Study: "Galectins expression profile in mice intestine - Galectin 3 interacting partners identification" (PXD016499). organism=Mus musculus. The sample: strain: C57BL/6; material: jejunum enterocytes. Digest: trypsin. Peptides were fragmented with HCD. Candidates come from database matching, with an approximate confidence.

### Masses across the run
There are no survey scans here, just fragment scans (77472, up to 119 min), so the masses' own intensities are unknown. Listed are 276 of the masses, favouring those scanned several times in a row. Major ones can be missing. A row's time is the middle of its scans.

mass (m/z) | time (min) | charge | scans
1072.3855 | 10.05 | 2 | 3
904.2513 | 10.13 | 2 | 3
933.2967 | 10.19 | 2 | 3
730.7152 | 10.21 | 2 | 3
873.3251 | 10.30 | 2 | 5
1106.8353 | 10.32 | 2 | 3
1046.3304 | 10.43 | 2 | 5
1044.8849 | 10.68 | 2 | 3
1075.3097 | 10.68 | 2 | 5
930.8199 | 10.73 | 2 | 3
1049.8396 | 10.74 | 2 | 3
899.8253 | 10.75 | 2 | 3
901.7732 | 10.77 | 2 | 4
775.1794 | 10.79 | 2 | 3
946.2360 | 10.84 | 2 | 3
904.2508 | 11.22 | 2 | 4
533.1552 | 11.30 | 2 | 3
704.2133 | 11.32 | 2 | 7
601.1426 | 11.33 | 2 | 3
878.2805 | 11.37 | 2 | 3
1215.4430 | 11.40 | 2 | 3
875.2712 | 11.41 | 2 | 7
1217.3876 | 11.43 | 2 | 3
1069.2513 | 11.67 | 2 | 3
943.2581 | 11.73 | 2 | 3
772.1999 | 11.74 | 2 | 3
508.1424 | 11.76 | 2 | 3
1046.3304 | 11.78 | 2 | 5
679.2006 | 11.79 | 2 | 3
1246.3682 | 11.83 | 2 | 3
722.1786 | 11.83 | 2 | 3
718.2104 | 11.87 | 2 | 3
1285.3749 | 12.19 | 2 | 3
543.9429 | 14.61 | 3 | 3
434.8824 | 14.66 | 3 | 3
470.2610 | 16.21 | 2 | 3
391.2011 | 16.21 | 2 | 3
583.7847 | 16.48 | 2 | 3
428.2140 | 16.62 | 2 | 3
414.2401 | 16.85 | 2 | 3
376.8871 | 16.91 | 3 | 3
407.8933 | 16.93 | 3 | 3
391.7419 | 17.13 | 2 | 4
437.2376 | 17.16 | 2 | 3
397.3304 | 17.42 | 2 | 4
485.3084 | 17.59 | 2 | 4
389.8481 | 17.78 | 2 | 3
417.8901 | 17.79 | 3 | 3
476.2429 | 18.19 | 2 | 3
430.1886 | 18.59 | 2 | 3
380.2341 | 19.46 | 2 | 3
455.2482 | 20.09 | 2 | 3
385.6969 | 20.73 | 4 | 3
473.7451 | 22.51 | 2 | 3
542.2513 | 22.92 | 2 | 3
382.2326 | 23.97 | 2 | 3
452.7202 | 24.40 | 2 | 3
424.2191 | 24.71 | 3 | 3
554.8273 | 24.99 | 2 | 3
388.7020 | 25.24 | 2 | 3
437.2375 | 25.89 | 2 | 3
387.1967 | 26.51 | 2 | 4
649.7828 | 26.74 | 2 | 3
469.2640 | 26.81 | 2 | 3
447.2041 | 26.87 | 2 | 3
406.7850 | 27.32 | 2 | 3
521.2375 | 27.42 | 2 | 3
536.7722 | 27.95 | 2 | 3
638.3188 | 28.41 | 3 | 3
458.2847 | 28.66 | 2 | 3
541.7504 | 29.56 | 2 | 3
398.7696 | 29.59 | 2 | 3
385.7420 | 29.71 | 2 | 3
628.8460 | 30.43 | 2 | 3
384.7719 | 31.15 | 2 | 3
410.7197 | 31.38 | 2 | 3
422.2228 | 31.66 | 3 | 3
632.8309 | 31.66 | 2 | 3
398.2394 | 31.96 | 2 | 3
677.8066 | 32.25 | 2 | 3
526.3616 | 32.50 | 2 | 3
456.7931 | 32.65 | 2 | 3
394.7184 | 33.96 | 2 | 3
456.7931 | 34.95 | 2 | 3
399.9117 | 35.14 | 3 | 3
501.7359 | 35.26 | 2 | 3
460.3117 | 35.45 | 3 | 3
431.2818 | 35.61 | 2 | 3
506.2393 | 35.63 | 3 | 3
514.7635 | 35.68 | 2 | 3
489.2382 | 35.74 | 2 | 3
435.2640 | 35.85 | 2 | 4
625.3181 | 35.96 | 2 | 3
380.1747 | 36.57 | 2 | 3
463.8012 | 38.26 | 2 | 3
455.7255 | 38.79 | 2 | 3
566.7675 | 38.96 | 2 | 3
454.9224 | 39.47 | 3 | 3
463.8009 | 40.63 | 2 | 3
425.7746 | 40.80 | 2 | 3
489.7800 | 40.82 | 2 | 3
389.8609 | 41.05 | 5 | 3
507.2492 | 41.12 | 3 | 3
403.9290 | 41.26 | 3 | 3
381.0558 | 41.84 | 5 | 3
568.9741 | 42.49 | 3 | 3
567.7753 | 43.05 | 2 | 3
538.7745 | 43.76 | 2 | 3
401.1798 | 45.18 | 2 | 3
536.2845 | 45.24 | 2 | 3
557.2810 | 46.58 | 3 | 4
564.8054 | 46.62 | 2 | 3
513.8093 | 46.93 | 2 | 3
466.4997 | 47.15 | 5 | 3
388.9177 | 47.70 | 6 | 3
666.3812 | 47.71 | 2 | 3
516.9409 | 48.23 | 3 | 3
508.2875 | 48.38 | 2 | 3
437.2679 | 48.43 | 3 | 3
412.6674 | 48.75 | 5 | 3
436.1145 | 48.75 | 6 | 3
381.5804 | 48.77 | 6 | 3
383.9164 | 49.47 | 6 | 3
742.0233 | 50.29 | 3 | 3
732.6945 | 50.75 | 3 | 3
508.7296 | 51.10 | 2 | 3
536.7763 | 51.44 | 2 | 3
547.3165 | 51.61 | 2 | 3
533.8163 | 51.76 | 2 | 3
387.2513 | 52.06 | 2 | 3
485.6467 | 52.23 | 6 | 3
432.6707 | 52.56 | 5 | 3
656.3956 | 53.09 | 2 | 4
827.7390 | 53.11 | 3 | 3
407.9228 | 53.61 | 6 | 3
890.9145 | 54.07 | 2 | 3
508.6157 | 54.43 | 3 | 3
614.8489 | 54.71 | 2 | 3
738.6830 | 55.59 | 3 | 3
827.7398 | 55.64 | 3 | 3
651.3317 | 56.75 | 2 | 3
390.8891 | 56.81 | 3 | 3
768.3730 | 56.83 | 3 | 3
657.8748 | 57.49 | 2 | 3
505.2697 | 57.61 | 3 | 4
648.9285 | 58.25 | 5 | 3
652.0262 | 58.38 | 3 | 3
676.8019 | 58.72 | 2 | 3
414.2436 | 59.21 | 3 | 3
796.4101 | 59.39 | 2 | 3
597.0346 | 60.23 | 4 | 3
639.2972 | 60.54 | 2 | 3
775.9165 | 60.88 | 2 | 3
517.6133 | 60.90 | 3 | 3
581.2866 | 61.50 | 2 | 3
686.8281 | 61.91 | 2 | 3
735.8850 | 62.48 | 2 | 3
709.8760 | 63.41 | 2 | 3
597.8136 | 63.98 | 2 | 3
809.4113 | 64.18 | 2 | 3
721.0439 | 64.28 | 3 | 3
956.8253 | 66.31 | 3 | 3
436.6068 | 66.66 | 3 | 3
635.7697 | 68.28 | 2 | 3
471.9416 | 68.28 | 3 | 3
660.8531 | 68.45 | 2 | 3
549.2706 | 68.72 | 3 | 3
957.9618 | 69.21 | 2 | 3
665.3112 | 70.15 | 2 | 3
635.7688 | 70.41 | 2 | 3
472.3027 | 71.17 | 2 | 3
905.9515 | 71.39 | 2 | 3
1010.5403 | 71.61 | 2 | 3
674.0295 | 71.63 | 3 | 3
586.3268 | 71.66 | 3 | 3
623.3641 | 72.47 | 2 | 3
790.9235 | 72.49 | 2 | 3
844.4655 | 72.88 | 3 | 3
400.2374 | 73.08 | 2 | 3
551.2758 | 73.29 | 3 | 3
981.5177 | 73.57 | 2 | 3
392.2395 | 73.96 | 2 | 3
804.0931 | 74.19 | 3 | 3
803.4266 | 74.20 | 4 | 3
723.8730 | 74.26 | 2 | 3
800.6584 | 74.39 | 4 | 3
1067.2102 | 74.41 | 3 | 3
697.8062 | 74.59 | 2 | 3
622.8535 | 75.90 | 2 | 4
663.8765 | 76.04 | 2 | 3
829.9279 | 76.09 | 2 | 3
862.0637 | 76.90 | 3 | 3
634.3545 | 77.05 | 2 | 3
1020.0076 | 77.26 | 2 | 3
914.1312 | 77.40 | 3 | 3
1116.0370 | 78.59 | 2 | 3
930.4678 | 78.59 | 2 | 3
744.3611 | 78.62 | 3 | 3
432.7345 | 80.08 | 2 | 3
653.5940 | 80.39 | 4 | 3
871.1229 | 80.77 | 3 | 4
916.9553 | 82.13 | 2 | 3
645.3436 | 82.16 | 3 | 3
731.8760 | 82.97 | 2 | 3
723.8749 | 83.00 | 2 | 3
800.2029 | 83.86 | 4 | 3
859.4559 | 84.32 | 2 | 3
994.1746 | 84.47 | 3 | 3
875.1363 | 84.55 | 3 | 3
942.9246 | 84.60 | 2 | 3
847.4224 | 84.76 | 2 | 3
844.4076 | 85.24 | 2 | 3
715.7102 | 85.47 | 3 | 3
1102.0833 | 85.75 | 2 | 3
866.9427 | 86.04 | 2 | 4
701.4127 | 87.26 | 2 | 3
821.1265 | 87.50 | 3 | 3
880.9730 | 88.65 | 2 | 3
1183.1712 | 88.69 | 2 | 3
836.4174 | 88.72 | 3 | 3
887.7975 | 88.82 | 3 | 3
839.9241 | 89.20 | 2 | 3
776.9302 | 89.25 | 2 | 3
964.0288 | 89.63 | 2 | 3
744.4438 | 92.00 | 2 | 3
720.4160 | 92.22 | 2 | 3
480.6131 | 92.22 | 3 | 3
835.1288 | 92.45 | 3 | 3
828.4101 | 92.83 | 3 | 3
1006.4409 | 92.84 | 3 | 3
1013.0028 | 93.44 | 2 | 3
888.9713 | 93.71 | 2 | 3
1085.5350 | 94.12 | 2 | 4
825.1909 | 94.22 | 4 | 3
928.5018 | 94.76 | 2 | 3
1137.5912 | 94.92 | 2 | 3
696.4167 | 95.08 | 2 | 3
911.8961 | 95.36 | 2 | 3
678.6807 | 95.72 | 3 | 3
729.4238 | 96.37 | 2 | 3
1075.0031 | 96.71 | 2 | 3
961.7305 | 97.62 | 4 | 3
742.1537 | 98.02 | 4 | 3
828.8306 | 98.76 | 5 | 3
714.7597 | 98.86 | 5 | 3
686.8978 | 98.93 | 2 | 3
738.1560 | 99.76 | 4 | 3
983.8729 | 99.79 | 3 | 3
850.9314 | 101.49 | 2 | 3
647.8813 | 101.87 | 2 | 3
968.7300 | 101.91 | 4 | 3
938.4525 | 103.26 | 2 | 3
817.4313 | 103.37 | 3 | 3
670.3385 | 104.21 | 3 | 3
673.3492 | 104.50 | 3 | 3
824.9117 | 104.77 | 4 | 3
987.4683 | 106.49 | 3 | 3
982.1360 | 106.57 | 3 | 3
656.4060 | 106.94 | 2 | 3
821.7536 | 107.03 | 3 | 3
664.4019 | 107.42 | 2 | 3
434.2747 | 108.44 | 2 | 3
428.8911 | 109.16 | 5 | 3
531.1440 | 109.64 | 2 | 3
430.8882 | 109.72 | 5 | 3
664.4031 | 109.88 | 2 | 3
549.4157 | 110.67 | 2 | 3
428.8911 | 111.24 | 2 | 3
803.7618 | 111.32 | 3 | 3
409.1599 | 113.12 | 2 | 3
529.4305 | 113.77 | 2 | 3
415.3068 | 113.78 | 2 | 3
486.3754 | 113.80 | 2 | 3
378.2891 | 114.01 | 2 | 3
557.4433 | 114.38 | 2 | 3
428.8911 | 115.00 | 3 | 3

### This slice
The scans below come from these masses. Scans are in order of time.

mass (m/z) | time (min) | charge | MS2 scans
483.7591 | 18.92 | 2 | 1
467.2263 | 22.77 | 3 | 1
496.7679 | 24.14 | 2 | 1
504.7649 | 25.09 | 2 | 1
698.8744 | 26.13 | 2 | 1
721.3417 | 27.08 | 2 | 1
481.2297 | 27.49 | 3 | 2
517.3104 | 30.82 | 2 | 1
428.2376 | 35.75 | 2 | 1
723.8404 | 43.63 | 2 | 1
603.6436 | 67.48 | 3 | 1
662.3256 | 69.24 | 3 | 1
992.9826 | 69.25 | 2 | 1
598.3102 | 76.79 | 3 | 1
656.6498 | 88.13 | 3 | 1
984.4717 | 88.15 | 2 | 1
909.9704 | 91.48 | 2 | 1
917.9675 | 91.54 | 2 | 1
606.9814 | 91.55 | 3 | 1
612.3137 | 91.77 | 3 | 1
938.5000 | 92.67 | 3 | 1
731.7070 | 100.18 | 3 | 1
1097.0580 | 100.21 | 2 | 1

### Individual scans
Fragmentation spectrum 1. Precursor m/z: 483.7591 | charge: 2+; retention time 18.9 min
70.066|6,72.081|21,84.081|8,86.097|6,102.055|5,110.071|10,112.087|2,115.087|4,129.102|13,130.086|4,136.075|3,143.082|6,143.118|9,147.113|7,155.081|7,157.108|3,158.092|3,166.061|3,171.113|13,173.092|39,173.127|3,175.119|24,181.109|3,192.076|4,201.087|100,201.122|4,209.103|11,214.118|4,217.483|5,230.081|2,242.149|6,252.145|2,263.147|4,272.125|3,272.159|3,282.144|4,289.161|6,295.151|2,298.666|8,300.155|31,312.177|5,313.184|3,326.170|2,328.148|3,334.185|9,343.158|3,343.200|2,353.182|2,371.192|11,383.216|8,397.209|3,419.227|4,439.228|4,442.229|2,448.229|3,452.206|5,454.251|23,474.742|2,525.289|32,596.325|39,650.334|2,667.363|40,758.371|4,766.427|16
Top hit: AEVAAAAAHR
Reliability: firm, 99%
Assigned peaks:
175.119,y1+
312.177,y2+
383.216,y3+
454.251,y4+
525.289,y5+
263.147,y5++
596.325,y6+
298.666,y6++
667.363,y7+
334.185,y7++
766.427,y8+
201.087,b2+
300.155,b3+
371.192,b4+
442.229,b5+
157.108,y1-H2O+
158.092,y1-NH3+
295.151,y2-NH3+
650.334,y7-NH3+
282.144,b3-H2O+
353.182,b4-H2O+
173.092,a2+
272.159,a3+
343.200,a4+
115.087,int AA-CO
143.082,int AA
143.118,int VA-CO
171.113,int VA
181.109,int AH-CO
209.103,int AH
214.118,int AAA
242.149,int VAA
313.184,int VAAA
72.081,V immonium
102.055,E immonium
110.071,H immonium
112.087,R-NH3 immonium

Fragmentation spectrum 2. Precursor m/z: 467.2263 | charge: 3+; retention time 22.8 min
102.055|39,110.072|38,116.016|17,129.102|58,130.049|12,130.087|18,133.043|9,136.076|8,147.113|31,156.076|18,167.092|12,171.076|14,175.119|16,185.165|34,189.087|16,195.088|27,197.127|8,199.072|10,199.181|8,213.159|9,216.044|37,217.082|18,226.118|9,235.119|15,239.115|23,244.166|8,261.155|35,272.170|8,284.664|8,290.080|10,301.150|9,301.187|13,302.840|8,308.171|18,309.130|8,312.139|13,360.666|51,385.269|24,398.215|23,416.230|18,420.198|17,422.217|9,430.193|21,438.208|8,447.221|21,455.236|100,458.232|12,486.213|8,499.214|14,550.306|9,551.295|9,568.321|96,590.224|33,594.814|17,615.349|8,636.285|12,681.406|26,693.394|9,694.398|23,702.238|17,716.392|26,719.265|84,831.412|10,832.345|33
Top hit: KGDEC(+57.02)ELLGHNK
Reliability: firm, 99%
Assigned peaks:
147.113,y1+
261.155,y2+
398.215,y3+
455.236,y4+
568.321,y5+
284.664,y5++
681.406,y6+
636.285,y11++
301.150,b3+
430.193,b4+
590.224,b5+
719.265,b6+
832.345,b7+
129.102,y1-H2O+
130.087,y1-NH3+
438.208,y4-NH3+
551.295,y5-NH3+
702.238,b6-NH3+
167.092,int GH-CO
195.088,int GH
290.080,int EC(+57.02)
308.171,int LGH
309.130,int GHN
422.217,int LGHN
102.055,E immonium
110.072,H immonium
133.043,C(cam) immonium

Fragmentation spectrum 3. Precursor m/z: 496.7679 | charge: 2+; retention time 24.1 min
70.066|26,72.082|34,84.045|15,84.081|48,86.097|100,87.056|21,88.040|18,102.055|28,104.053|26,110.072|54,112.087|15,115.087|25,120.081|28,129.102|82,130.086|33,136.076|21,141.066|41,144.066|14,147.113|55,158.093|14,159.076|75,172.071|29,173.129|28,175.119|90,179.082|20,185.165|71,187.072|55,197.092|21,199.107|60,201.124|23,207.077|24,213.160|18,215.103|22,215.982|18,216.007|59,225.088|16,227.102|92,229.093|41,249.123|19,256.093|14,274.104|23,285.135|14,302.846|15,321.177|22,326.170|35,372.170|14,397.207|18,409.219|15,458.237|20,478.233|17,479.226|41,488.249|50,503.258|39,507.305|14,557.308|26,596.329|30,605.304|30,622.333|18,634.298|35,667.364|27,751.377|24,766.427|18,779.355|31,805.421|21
Top hit: unidentified

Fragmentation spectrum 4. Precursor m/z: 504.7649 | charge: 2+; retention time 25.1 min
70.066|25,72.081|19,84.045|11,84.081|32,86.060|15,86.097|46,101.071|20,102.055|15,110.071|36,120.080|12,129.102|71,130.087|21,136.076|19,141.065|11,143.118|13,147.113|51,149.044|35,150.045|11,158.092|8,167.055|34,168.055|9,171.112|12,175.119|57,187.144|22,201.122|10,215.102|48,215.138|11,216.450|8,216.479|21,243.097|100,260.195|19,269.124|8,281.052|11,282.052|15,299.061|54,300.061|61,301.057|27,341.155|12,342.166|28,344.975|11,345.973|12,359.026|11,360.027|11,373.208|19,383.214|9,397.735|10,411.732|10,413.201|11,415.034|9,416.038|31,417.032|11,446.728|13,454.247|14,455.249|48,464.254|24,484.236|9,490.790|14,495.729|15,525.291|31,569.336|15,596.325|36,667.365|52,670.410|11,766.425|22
Against scan 1, this peptide measures about 42.01 Da heavier. Recurring here: that scan's y1+, y3+, y4+, y5+, y6+, y7+ and y8+. Shifted by that mass: scan 1's b2+ to 243.097, b3+ to 342.166, b4+ to 413.201, b5+ to 484.236.
Top hit: (+42.01)-AEVAAAAAHR
Reliability: fair, 80%
Assigned peaks:
175.119,y1+
383.214,y3+
454.247,y4+
525.291,y5+
596.325,y6+
667.365,y7+
766.425,y8+
243.097,b2+
342.166,b3+
413.201,b4+
484.236,b5+
158.092,y1-NH3+
86.060,a1+
215.102,a2+
72.081,V immonium
84.045,E-H2O immonium
102.055,E immonium
110.071,H immonium

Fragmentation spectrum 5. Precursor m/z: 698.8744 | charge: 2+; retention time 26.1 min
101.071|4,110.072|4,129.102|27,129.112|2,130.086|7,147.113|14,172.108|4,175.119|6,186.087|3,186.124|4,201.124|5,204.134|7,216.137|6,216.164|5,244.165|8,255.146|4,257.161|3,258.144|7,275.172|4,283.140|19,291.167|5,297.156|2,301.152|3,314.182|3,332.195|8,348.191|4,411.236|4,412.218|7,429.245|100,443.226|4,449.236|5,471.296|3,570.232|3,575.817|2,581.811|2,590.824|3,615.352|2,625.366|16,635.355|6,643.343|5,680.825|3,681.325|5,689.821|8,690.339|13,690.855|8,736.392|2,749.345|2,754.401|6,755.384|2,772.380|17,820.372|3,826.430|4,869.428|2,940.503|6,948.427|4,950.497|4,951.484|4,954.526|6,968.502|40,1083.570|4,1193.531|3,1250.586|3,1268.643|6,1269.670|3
Top hit: KGQESIEPVPGQK
Reliability: firm, 99%
Assigned peaks:
147.113,y1+
275.172,y2+
332.195,y3+
429.245,y4+
625.366,y6+
754.401,y7+
954.526,y9+
1083.570,y10+
1268.643,y12+
186.124,b2+
314.182,b3+
443.226,b4+
643.343,b6+
772.380,b7+
869.428,b8+
968.502,b9+
129.102,y1-H2O+
130.086,y1-NH3+
257.161,y2-H2O+
258.144,y2-NH3+
411.236,y4-H2O+
412.218,y4-NH3+
736.392,y7-H2O+
297.156,b3-NH3+
950.497,b9-H2O+
951.484,b9-NH3+
940.503,a9+
186.087,int GQ
201.124,int SI
283.140,int PGQ
101.071,Q immonium

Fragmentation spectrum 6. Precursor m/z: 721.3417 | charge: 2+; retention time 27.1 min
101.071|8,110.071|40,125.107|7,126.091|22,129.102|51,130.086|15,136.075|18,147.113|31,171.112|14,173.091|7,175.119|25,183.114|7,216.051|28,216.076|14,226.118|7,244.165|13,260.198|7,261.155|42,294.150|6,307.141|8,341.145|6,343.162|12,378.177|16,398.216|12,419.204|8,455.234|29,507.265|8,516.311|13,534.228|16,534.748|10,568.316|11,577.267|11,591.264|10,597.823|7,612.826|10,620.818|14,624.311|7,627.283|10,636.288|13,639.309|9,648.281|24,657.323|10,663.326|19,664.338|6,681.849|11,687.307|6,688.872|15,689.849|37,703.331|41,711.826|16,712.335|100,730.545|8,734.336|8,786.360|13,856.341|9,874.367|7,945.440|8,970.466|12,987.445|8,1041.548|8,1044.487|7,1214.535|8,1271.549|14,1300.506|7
Relative to scan 2, the neutral mass is about 42.01 Da heavier. Recurring here: that scan's y1+, y2+, y3+, y4+, y5+ and y11++. Shifted by that mass: scan 2's b3+ to 343.162, b7+ to 874.367.
Top hit: (+42.01)-KGDEC(+57.02)ELLGHNK
Reliability: good, 90%
Assigned peaks:
147.113,y1+
261.155,y2+
398.216,y3+
455.234,y4+
568.316,y5+
970.466,y8+
1214.535,y10+
1271.549,y11+
636.288,y11++
171.112,b1+
343.162,b3+
874.367,b7+
987.445,b8+
1044.487,b9+
591.264,b10++
648.281,b11++
129.102,y1-H2O+
130.086,y1-NH3+
627.283,y11-H2O++
856.341,b7-H2O+
712.335,parent-H2O++
110.071,H immonium

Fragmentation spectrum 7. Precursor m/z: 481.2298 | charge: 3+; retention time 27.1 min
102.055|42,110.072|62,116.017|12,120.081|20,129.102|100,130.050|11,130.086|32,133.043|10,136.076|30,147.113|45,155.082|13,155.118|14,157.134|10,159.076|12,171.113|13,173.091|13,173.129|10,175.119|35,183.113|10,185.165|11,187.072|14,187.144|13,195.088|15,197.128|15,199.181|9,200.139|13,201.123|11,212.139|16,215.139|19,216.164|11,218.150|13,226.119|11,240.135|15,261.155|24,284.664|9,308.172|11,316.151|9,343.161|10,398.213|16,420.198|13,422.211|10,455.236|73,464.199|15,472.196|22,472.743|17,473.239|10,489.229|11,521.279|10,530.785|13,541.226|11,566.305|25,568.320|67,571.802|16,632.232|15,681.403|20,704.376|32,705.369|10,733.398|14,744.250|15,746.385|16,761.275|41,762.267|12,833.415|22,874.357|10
Same neutral mass as scan 6, at another charge and at about the same time. Recurring here: that scan's b1+, b3+, b7+, y1+, y2+, y3+, y4+ and y5+.
Top hit: (+42.01)-KGDEC(+57.02)ELLGHNK
Reliability: good, 85%
Assigned peaks:
147.113,y1+
261.155,y2+
398.213,y3+
455.236,y4+
568.320,y5+
284.664,y5++
681.403,y6+
171.113,b1+
343.161,b3+
632.232,b5+
761.275,b6+
874.357,b7+
129.102,y1-H2O+
130.086,y1-NH3+
744.250,b6-NH3+
200.139,a2+
308.172,int LGH
422.211,int LGHN
102.055,E immonium
110.072,H immonium
133.043,C(cam) immonium

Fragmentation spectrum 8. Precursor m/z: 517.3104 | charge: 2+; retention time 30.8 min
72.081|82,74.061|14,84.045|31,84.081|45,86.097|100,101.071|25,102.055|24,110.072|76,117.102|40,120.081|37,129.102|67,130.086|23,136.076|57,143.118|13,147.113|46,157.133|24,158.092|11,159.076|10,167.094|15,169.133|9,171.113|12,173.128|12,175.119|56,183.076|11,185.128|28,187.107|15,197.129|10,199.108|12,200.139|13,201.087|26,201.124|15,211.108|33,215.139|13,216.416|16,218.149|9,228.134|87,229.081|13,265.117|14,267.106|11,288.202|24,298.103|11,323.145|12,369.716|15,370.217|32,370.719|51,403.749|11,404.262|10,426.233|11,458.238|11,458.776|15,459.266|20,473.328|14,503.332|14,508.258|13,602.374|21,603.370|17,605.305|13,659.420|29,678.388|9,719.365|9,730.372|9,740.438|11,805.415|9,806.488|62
Top hit: VQFGVVTRK
Reliability: firm, 98%
Assigned peaks:
147.113,y1+
404.262,y3+
503.332,y4+
659.420,y6+
806.488,y7+
403.749,y7++
228.134,b2+
129.102,y1-H2O+
130.086,y1-NH3+
458.776,y8-H2O++
459.266,y8-NH3++
211.108,b2-NH3+
200.139,a2+
72.081,V immonium
74.061,T immonium
84.045,Q-NH3 immonium
84.081,K-NH3 immonium
101.071,Q immonium
120.081,F immonium

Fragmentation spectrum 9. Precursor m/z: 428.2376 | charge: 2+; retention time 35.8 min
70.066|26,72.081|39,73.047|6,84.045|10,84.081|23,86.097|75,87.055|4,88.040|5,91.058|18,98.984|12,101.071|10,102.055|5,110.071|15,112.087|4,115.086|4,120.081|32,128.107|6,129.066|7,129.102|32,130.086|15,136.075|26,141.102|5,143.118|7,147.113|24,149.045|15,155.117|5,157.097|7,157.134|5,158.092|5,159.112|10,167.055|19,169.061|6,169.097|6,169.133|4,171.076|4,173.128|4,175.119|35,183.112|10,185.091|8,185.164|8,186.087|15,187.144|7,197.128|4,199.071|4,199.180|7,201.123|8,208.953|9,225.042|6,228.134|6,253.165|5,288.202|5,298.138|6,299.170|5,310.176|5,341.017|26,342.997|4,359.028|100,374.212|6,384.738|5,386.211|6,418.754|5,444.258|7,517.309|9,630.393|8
Top hit: (-17.03)-QSVAGLAAR
Reliability: tentative, 40%
Assigned peaks:
175.119,y1+
199.071,b2+
298.138,b3+
158.092,y1-NH3+
84.045,a1+
171.076,a2+
228.134,int VAG
72.081,V immonium
86.097,L/I immonium
101.071,Q immonium
112.087,R-NH3 immonium

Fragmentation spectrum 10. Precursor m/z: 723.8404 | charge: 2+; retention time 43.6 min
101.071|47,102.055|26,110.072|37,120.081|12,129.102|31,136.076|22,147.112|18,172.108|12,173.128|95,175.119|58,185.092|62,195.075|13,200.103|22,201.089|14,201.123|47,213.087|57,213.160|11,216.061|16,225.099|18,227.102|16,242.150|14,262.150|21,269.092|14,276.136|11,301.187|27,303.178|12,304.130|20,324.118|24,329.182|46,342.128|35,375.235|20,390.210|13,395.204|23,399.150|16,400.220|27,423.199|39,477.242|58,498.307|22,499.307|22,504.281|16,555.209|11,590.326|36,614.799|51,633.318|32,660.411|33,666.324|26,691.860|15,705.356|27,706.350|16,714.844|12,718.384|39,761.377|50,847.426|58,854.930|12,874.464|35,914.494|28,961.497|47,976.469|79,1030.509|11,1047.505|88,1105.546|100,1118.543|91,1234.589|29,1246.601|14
Top hit: DPEGSSLQEESLR
Reliability: firm, 99%
Assigned peaks:
175.119,y1+
375.235,y3+
504.281,y4+
633.318,y5+
761.377,y6+
874.464,y7+
961.497,y8+
1105.546,y10+
1234.589,y11+
666.324,y12++
213.087,b2+
342.128,b3+
399.150,b4+
1030.509,y9-H2O+
195.075,b2-H2O+
324.118,b3-H2O+
555.209,b6-H2O+
185.092,a2+
329.182,int SLQ
101.071,Q immonium
102.055,E immonium

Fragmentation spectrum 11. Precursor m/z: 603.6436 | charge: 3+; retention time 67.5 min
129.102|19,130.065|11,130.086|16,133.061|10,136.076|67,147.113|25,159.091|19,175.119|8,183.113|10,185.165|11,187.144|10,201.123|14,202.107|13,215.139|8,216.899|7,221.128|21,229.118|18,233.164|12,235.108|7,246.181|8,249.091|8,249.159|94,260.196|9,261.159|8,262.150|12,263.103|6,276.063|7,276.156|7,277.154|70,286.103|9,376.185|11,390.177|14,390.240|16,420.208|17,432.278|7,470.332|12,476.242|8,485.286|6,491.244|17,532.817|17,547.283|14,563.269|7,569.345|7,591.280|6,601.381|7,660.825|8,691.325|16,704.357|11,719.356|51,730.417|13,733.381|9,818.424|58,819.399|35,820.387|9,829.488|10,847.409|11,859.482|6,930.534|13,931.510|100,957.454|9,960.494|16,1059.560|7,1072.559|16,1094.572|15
Top hit: LDFLTM(+15.99)SSTDLHTALK
Reliability: firm, 99%
Assigned peaks:
147.113,y1+
260.196,y2+
432.278,y4+
1072.559,y10+
660.825,y12++
229.118,b2+
376.185,b3+
129.102,y1-H2O+
130.086,y1-NH3+
201.123,a2+

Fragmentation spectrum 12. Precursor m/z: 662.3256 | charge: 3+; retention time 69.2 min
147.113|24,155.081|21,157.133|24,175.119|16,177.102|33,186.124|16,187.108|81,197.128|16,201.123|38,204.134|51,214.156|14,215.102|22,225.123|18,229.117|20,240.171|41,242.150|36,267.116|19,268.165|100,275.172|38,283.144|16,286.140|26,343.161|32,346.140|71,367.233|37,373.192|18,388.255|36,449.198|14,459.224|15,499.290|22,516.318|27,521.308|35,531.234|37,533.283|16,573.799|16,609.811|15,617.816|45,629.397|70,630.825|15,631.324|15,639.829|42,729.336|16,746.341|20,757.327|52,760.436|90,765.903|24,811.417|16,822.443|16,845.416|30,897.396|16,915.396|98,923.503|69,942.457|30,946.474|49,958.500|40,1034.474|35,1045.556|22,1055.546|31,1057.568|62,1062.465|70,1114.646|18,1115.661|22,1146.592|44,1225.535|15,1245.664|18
Top hit: C(+57.02)VRDPETGFYMLQLAGK
Reliability: firm, 99%
Assigned peaks:
147.113,y1+
204.134,y2+
275.172,y3+
388.255,y4+
516.318,y5+
629.397,y6+
760.436,y7+
923.503,y8+
531.234,b4+
757.327,b6+
915.396,b8+
1062.465,b9+
1225.535,b10+
186.124,y2-H2O+
187.108,y2-NH3+
499.290,y5-NH3+
897.396,b8-H2O+
449.198,b8-H2O++
729.336,a6+
1034.474,a9+
242.150,int LAG
373.192,int MLQ

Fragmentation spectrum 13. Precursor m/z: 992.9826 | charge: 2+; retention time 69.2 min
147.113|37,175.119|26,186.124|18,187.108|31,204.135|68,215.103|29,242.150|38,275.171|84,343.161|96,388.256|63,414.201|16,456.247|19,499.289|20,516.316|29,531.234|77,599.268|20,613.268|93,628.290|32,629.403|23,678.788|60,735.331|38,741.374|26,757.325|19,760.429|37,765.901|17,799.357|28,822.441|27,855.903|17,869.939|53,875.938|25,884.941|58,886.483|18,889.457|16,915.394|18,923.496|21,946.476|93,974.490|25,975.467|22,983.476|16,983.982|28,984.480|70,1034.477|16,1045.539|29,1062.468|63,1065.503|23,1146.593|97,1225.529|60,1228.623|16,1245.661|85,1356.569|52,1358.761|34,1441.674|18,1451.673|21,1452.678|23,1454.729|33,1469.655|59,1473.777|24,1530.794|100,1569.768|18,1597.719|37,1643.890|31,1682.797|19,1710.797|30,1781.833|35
The same neutral mass as scan 12, at another charge and at about the same time. Recurring here: that scan's y1+, y2+, y3+, y4+, y5+, y6+, y7+ and y8+.
Top hit: C(+57.02)VRDPETGFYMLQLAGK
Reliability: firm, 99%
Assigned peaks:
147.113,y1+
204.135,y2+
275.171,y3+
388.256,y4+
516.316,y5+
629.403,y6+
760.429,y7+
923.496,y8+
1454.729,y13+
1569.768,y14+
531.234,b4+
628.290,b5+
757.325,b6+
915.394,b8+
1062.468,b9+
1225.529,b10+
613.268,b10++
1356.569,b11+
678.788,b11++
1469.655,b12+
735.331,b12++
1597.719,b13+
799.357,b13++
1710.797,b14+
855.903,b14++
1781.833,b15+
186.124,y2-H2O+
187.108,y2-NH3+
499.289,y5-NH3+
1034.477,a9+
1682.797,a14+
983.982,parent-H2O++
984.480,parent-NH3++
242.150,int LQ

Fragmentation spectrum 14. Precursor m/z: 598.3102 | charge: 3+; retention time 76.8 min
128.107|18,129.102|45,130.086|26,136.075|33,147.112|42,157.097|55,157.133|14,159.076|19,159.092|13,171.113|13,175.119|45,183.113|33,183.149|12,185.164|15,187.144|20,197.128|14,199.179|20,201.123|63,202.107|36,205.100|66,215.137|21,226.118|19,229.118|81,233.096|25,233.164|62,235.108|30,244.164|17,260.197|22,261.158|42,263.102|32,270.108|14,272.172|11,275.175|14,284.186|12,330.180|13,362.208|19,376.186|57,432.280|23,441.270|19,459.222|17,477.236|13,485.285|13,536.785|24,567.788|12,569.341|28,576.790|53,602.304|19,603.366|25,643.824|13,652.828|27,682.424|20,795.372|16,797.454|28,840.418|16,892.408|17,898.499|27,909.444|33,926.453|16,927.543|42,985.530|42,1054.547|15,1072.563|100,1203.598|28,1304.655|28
Relative to scan 11, this peptide measures about 16.00 Da lighter. The peaks in common include that scan's b2+, b3+, y1+, y2+, y4+ and y10+. Shifted by that mass, divided by the ion's charge: scan 11's y12++ to 652.828.
Top hit: LDFLTMSSTDLHTALK
Reliability: firm, 99%
Assigned peaks:
147.112,y1+
260.197,y2+
432.280,y4+
569.341,y5+
682.424,y6+
797.454,y7+
898.499,y8+
985.530,y9+
1072.563,y10+
536.785,y10++
1203.598,y11+
602.304,y11++
1304.655,y12+
652.828,y12++
840.418,y15++
229.118,b2+
376.186,b3+
129.102,y1-H2O+
130.086,y1-NH3+
1054.547,y10-H2O+
643.824,y12-H2O++
201.123,a2+
187.144,int LT-CO
197.128,int LT-H2O
205.100,int TM-CO
215.137,int LT
233.096,int TM
233.164,int FL-CO
235.108,int DF-CO
261.158,int FL
263.102,int DF
362.208,int FLT
477.236,int DFLT

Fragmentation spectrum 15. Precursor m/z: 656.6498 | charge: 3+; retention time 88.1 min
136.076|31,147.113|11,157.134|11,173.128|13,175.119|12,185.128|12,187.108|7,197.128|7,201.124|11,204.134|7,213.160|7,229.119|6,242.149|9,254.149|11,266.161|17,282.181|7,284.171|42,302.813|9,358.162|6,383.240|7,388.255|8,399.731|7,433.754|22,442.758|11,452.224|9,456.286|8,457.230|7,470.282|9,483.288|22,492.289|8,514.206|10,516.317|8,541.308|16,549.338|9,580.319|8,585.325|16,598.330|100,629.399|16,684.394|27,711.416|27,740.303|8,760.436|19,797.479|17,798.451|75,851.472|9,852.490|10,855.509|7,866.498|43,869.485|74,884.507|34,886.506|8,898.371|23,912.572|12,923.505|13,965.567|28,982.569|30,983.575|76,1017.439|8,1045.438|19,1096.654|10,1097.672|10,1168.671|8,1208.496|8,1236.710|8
Relative to scan 13, this peptide measures about 17.02 Da lighter. Recurring here: scan 13's y1+, y2+, y4+, y5+, y6+, y7+ and y8+. Moved by the same mass: scan 13's b4+ to 514.206, b6+ to 740.303, b8+ to 898.371, b9+ to 1045.438, b10+ to 1208.496.
Top hit: C(+39.99)VRDPETGFYMLQLAGK
Reliability: fair, 70%
Assigned peaks:
147.113,y1+
204.134,y2+
388.255,y4+
516.317,y5+
629.399,y6+
760.436,y7+
923.505,y8+
514.206,b4+
740.303,b6+
898.371,b8+
1045.438,b9+
1208.496,b10+
187.108,y2-NH3+
1017.439,a9+
136.076,Y immonium

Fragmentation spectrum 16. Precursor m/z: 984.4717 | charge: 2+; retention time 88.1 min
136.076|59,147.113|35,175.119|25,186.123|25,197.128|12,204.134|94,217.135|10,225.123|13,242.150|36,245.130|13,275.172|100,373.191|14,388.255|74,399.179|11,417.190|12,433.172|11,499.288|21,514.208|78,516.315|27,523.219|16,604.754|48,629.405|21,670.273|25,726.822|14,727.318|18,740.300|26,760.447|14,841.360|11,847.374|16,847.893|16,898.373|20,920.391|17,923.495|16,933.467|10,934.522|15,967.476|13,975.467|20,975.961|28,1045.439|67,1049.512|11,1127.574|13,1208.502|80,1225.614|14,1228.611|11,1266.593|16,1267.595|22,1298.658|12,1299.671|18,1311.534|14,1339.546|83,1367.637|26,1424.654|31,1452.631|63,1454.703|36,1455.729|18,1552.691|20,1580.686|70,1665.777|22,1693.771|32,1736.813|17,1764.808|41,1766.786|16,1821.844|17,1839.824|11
Compared with scan 13, the neutral mass is about 17.02 Da lighter. The peaks in common include scan 13's y1+, y2+, y3+, y4+, y5+, y6+, y7+ and y8+. Moved by the same mass: that scan's b4+ to 514.208, b6+ to 740.300, b8+ to 898.373, b9+ to 1045.439, b10+ to 1208.502.
Top hit: C(+39.99)VRDPETGFYMLQLAGK
Reliability: fair, 70%
Assigned peaks:
147.113,y1+
204.134,y2+
275.172,y3+
388.255,y4+
516.315,y5+
629.405,y6+
760.447,y7+
923.495,y8+
399.179,b3+
514.208,b4+
740.300,b6+
841.360,b7+
898.373,b8+
1045.439,b9+
523.219,b9++
1208.502,b10+
604.754,b10++
1339.546,b11+
670.273,b11++
1452.631,b12+
726.822,b12++
1580.686,b13+
1693.771,b14+
1764.808,b15+
1821.844,b16+
186.123,y2-H2O+
499.288,y5-NH3+
1552.691,a13+
1665.777,a14+
1736.813,a15+
975.467,parent-H2O++
975.961,parent-NH3++
242.150,int LQ
245.130,int ML
373.191,int MLQ
136.076,Y immonium
727.318,b12++ iso1

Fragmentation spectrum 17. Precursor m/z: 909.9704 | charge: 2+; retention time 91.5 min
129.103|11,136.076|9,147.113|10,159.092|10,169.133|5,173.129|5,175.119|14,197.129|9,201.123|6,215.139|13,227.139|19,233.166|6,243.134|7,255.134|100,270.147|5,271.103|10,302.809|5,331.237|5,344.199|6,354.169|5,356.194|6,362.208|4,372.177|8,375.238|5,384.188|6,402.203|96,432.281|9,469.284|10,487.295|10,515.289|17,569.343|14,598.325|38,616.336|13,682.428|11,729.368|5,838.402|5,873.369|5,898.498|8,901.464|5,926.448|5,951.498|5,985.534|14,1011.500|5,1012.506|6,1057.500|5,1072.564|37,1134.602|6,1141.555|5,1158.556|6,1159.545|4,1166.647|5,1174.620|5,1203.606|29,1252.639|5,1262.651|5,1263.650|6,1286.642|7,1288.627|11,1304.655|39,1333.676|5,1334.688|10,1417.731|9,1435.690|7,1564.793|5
Compared with scan 14, the neutral mass is about 26.02 Da heavier. The peaks in common include scan 14's y4+, y5+, y6+, y8+, y9+, y10+, y11+ and y12+. Moved by the same mass: that scan's b2+ to 255.134, b3+ to 402.203.
Top hit: (+26.02)-LDFLTMSSTDLHTALK
Reliability: good, 90%
Assigned peaks:
147.113,y1+
331.237,y3+
432.281,y4+
569.343,y5+
682.428,y6+
898.498,y8+
985.534,y9+
1072.564,y10+
1203.606,y11+
1304.655,y12+
1417.731,y13+
1564.793,y14+
255.134,b2+
402.203,b3+
515.289,b4+
616.336,b5+
129.103,y1-H2O+
1286.642,y12-H2O+
384.188,b3-H2O+
598.325,b5-H2O+
729.368,b6-H2O+
227.139,a2+
487.295,a4+
901.464,parent-NH3++
197.129,int LT-H2O
215.139,int LT
344.199,int FLT-H2O
362.208,int FLT

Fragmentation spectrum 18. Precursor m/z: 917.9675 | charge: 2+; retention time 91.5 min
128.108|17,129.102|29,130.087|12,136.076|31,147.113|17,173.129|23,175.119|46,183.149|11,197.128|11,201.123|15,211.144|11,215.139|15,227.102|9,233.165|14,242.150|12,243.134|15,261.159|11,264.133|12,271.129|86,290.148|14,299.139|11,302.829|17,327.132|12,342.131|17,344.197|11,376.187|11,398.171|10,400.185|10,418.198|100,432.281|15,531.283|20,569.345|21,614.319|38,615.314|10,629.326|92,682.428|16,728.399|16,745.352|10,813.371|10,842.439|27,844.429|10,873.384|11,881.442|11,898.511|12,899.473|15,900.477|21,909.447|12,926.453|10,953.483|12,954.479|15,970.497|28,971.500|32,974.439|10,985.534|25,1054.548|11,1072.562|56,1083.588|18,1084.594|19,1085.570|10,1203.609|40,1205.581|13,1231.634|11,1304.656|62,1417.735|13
Against scan 14, this peptide measures about 42.01 Da heavier. Recurring here: that scan's y4+, y5+, y6+, y8+, y9+, y10+, y11+ and y12+. Moved by the same mass: scan 14's b2+ to 271.129, b3+ to 418.198.
Top hit: (+42.01)-LDFLTMSSTDLHTALK
Reliability: good, 85%
Assigned peaks:
147.113,y1+
432.281,y4+
569.345,y5+
682.428,y6+
898.511,y8+
985.534,y9+
1072.562,y10+
1203.609,y11+
1304.656,y12+
1417.735,y13+
271.129,b2+
418.198,b3+
531.283,b4+
129.102,y1-H2O+
130.087,y1-NH3+
1054.548,y10-H2O+
400.185,b3-H2O+
614.319,b5-H2O+
745.352,b6-H2O+
128.108,a1+
243.134,a2+
909.447,parent-NH3++
197.128,int LT-H2O
215.139,int LT
233.165,int FL-CO
261.159,int FL
376.187,int DFL

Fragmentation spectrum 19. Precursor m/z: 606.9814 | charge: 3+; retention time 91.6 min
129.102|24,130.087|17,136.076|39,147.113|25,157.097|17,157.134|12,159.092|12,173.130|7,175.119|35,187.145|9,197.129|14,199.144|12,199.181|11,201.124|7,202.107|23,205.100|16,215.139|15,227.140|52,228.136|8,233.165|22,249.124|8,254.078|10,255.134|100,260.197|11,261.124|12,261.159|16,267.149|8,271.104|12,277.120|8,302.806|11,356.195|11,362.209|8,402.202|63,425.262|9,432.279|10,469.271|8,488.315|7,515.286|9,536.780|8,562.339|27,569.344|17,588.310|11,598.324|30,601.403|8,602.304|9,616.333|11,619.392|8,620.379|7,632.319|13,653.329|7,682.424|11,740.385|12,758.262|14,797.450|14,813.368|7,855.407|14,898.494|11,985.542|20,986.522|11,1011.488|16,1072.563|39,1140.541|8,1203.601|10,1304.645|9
The same neutral mass as scan 17, in a different charge state and at about the same time. Recurring here: scan 17's y1+, y4+, y5+, y6+, y8+, y10+, y11+ and y12+.
Top hit: (+26.02)-LDFLTMSSTDLHTALK
Reliability: good, 85%
Assigned peaks:
147.113,y1+
260.197,y2+
432.279,y4+
569.344,y5+
682.424,y6+
797.450,y7+
898.494,y8+
1072.563,y10+
536.780,y10++
1203.601,y11+
602.304,y11++
1304.645,y12+
255.134,b2+
402.202,b3+
515.286,b4+
616.333,b5+
129.102,y1-H2O+
130.087,y1-NH3+
598.324,b5-H2O+
227.140,a2+
187.145,int LT-CO
197.129,int LT-H2O
215.139,int LT
233.165,int FL-CO
261.159,int FL
362.209,int FLT

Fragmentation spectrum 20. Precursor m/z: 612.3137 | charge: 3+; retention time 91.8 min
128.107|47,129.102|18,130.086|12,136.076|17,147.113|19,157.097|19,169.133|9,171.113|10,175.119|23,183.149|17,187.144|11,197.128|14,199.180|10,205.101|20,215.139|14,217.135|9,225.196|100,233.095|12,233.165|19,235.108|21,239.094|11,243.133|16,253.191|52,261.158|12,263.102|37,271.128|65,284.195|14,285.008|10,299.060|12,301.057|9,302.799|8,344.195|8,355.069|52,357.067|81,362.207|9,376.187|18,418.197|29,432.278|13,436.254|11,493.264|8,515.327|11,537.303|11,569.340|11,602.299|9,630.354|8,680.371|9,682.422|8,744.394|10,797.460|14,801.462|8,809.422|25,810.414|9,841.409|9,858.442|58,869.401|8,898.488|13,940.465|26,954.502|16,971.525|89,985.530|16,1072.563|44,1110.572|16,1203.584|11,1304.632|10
The same neutral mass as scan 18, in a different charge state and at about the same time. Recurring here: scan 18's y1+, y4+, y5+, y6+, y9+, y10+, y11+ and y12+.
Top hit: (+42.01)-LDFLTMSSTDLHTALK
Reliability: good, 85%
Assigned peaks:
147.113,y1+
432.278,y4+
569.340,y5+
682.422,y6+
797.460,y7+
898.488,y8+
985.530,y9+
493.264,y9++
1072.563,y10+
1203.584,y11+
602.299,y11++
1304.632,y12+
271.128,b2+
418.197,b3+
129.102,y1-H2O+
130.086,y1-NH3+
128.107,a1+
243.133,a2+
344.195,int FLT-H2O
362.207,int FLT
376.187,int DFL

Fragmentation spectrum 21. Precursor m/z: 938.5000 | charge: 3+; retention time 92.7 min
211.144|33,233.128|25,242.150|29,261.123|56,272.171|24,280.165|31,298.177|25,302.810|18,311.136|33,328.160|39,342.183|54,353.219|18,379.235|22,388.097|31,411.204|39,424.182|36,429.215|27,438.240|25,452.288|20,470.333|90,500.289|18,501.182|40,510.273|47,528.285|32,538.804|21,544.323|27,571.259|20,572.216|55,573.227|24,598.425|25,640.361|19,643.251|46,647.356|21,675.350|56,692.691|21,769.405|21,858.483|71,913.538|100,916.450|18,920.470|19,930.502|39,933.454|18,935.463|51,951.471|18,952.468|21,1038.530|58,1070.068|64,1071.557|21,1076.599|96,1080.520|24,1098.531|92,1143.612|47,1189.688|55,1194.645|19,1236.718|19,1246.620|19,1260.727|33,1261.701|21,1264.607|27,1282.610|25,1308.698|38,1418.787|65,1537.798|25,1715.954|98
Top hit: MPLSVFPYYPSLGTALYGEEKPLIK
Reliability: good, 95%
Assigned peaks:
470.333,y4+
598.425,y5+
913.538,y8+
1076.599,y9+
538.804,y9++
1189.688,y10+
1260.727,y11+
1418.787,y13+
1715.954,y16+
858.483,y16++
1070.068,y19++
1143.612,y20++
342.183,b3+
429.215,b4+
528.285,b5+
675.350,b6+
935.463,b8+
1098.531,b9+
1282.610,b11+
411.204,b4-H2O+
510.273,b5-H2O+
1080.520,b9-H2O+
1264.607,b11-H2O+
500.289,a5+
647.356,a6+
211.144,int PL
233.128,int PY-CO
261.123,int PY
280.165,int PLS-H2O
298.177,int PLS

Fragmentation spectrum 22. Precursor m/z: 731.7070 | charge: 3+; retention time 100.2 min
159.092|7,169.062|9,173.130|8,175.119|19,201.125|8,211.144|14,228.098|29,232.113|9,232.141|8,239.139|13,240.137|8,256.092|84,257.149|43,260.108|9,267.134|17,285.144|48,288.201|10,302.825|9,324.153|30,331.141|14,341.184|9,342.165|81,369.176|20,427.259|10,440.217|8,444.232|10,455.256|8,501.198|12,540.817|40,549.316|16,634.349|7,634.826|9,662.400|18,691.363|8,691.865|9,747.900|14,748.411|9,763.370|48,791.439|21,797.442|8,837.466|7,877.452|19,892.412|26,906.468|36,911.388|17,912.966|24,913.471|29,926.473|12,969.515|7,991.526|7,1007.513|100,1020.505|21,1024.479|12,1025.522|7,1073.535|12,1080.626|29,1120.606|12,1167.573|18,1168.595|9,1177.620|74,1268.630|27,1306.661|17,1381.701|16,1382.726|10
Top hit: (+26.02)-DNIAC(+57.02)VILTFKEPFGTEGR
Reliability: fair, 75%
Assigned peaks:
175.119,y1+
232.141,y2+
763.370,y7+
892.412,y8+
1020.505,y9+
1167.573,y10+
1268.630,y11+
634.826,y11++
1381.701,y12+
691.363,y12++
747.900,y13++
797.442,y14++
877.452,y15++
912.966,y16++
969.515,y17++
256.092,b2+
369.176,b3+
440.217,b4+
228.098,a2+
341.184,a3+
331.141,int AC(+57.02)V
691.865,y12++ iso1
913.471,y16++ iso1

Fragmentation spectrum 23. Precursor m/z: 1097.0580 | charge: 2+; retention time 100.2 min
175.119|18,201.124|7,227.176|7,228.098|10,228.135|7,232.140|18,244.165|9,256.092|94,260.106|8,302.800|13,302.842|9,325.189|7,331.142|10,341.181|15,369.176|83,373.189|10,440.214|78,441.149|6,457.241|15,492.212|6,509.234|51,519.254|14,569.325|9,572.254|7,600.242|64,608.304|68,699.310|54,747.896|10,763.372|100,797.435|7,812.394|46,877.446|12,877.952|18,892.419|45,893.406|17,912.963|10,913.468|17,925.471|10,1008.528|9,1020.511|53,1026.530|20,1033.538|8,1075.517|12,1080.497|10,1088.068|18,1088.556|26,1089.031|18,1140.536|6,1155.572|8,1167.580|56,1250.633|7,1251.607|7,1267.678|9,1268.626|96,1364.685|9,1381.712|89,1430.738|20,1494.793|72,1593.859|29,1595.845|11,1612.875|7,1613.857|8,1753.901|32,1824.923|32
Top hit: (+26.02)-DNIAC(+57.02)VILTFKEPFGTEGR
Reliability: good, 85%
Assigned peaks:
175.119,y1+
232.140,y2+
519.254,y5+
763.372,y7+
892.419,y8+
1020.511,y9+
1167.580,y10+
1268.626,y11+
1381.712,y12+
1494.793,y13+
747.896,y13++
1593.859,y14+
797.435,y14++
1753.901,y15+
877.446,y15++
1824.923,y16+
912.963,y16++
256.092,b2+
369.176,b3+
440.214,b4+
600.242,b5+
699.310,b6+
812.394,b7+
925.471,b8+
1026.530,b9+
1430.738,b12+
1250.633,y11-H2O+
1251.607,y11-NH3+
1364.685,y12-NH3+
1008.528,b9-H2O+
1155.572,b10-H2O+
228.098,a2+
341.181,a3+
1088.556,parent-NH3++
227.176,int IL
228.135,int NI
260.106,int C(+57.02)V
331.142,int AC(+57.02)V
373.189,int C(+57.02)VI
877.952,y15++ iso1
913.468,y16++ iso1

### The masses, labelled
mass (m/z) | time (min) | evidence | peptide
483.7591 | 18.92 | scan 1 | AEVAAAAAHR
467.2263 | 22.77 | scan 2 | KGDEC(+57.02)ELLGHNK
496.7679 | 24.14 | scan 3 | not assigned
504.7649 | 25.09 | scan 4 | (+42.01)-AEVAAAAAHR (uncertain)
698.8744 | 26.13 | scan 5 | KGQESIEPVPGQK
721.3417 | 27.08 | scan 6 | (+42.01)-KGDEC(+57.02)ELLGHNK
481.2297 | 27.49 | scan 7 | (+42.01)-KGDEC(+57.02)ELLGHNK
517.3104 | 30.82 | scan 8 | VQFGVVTRK
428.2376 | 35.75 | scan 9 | (-17.03)-QSVAGLAAR (only a guess)
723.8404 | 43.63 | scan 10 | DPEGSSLQEESLR
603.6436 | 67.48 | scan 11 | LDFLTM(+15.99)SSTDLHTALK
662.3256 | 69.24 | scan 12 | C(+57.02)VRDPETGFYMLQLAGK
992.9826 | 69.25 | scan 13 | C(+57.02)VRDPETGFYMLQLAGK
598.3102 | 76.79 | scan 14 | LDFLTMSSTDLHTALK
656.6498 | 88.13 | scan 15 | C(+39.99)VRDPETGFYMLQLAGK (uncertain)
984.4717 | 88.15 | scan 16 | C(+39.99)VRDPETGFYMLQLAGK (uncertain)
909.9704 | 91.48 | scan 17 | (+26.02)-LDFLTMSSTDLHTALK
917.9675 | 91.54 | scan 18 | (+42.01)-LDFLTMSSTDLHTALK
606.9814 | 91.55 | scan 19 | (+26.02)-LDFLTMSSTDLHTALK
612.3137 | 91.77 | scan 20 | (+42.01)-LDFLTMSSTDLHTALK
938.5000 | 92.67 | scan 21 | MPLSVFPYYPSLGTALYGEEKPLIK
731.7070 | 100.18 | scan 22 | (+26.02)-DNIAC(+57.02)VILTFKEPFGTEGR (uncertain)
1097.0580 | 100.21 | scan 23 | (+26.02)-DNIAC(+57.02)VILTFKEPFGTEGR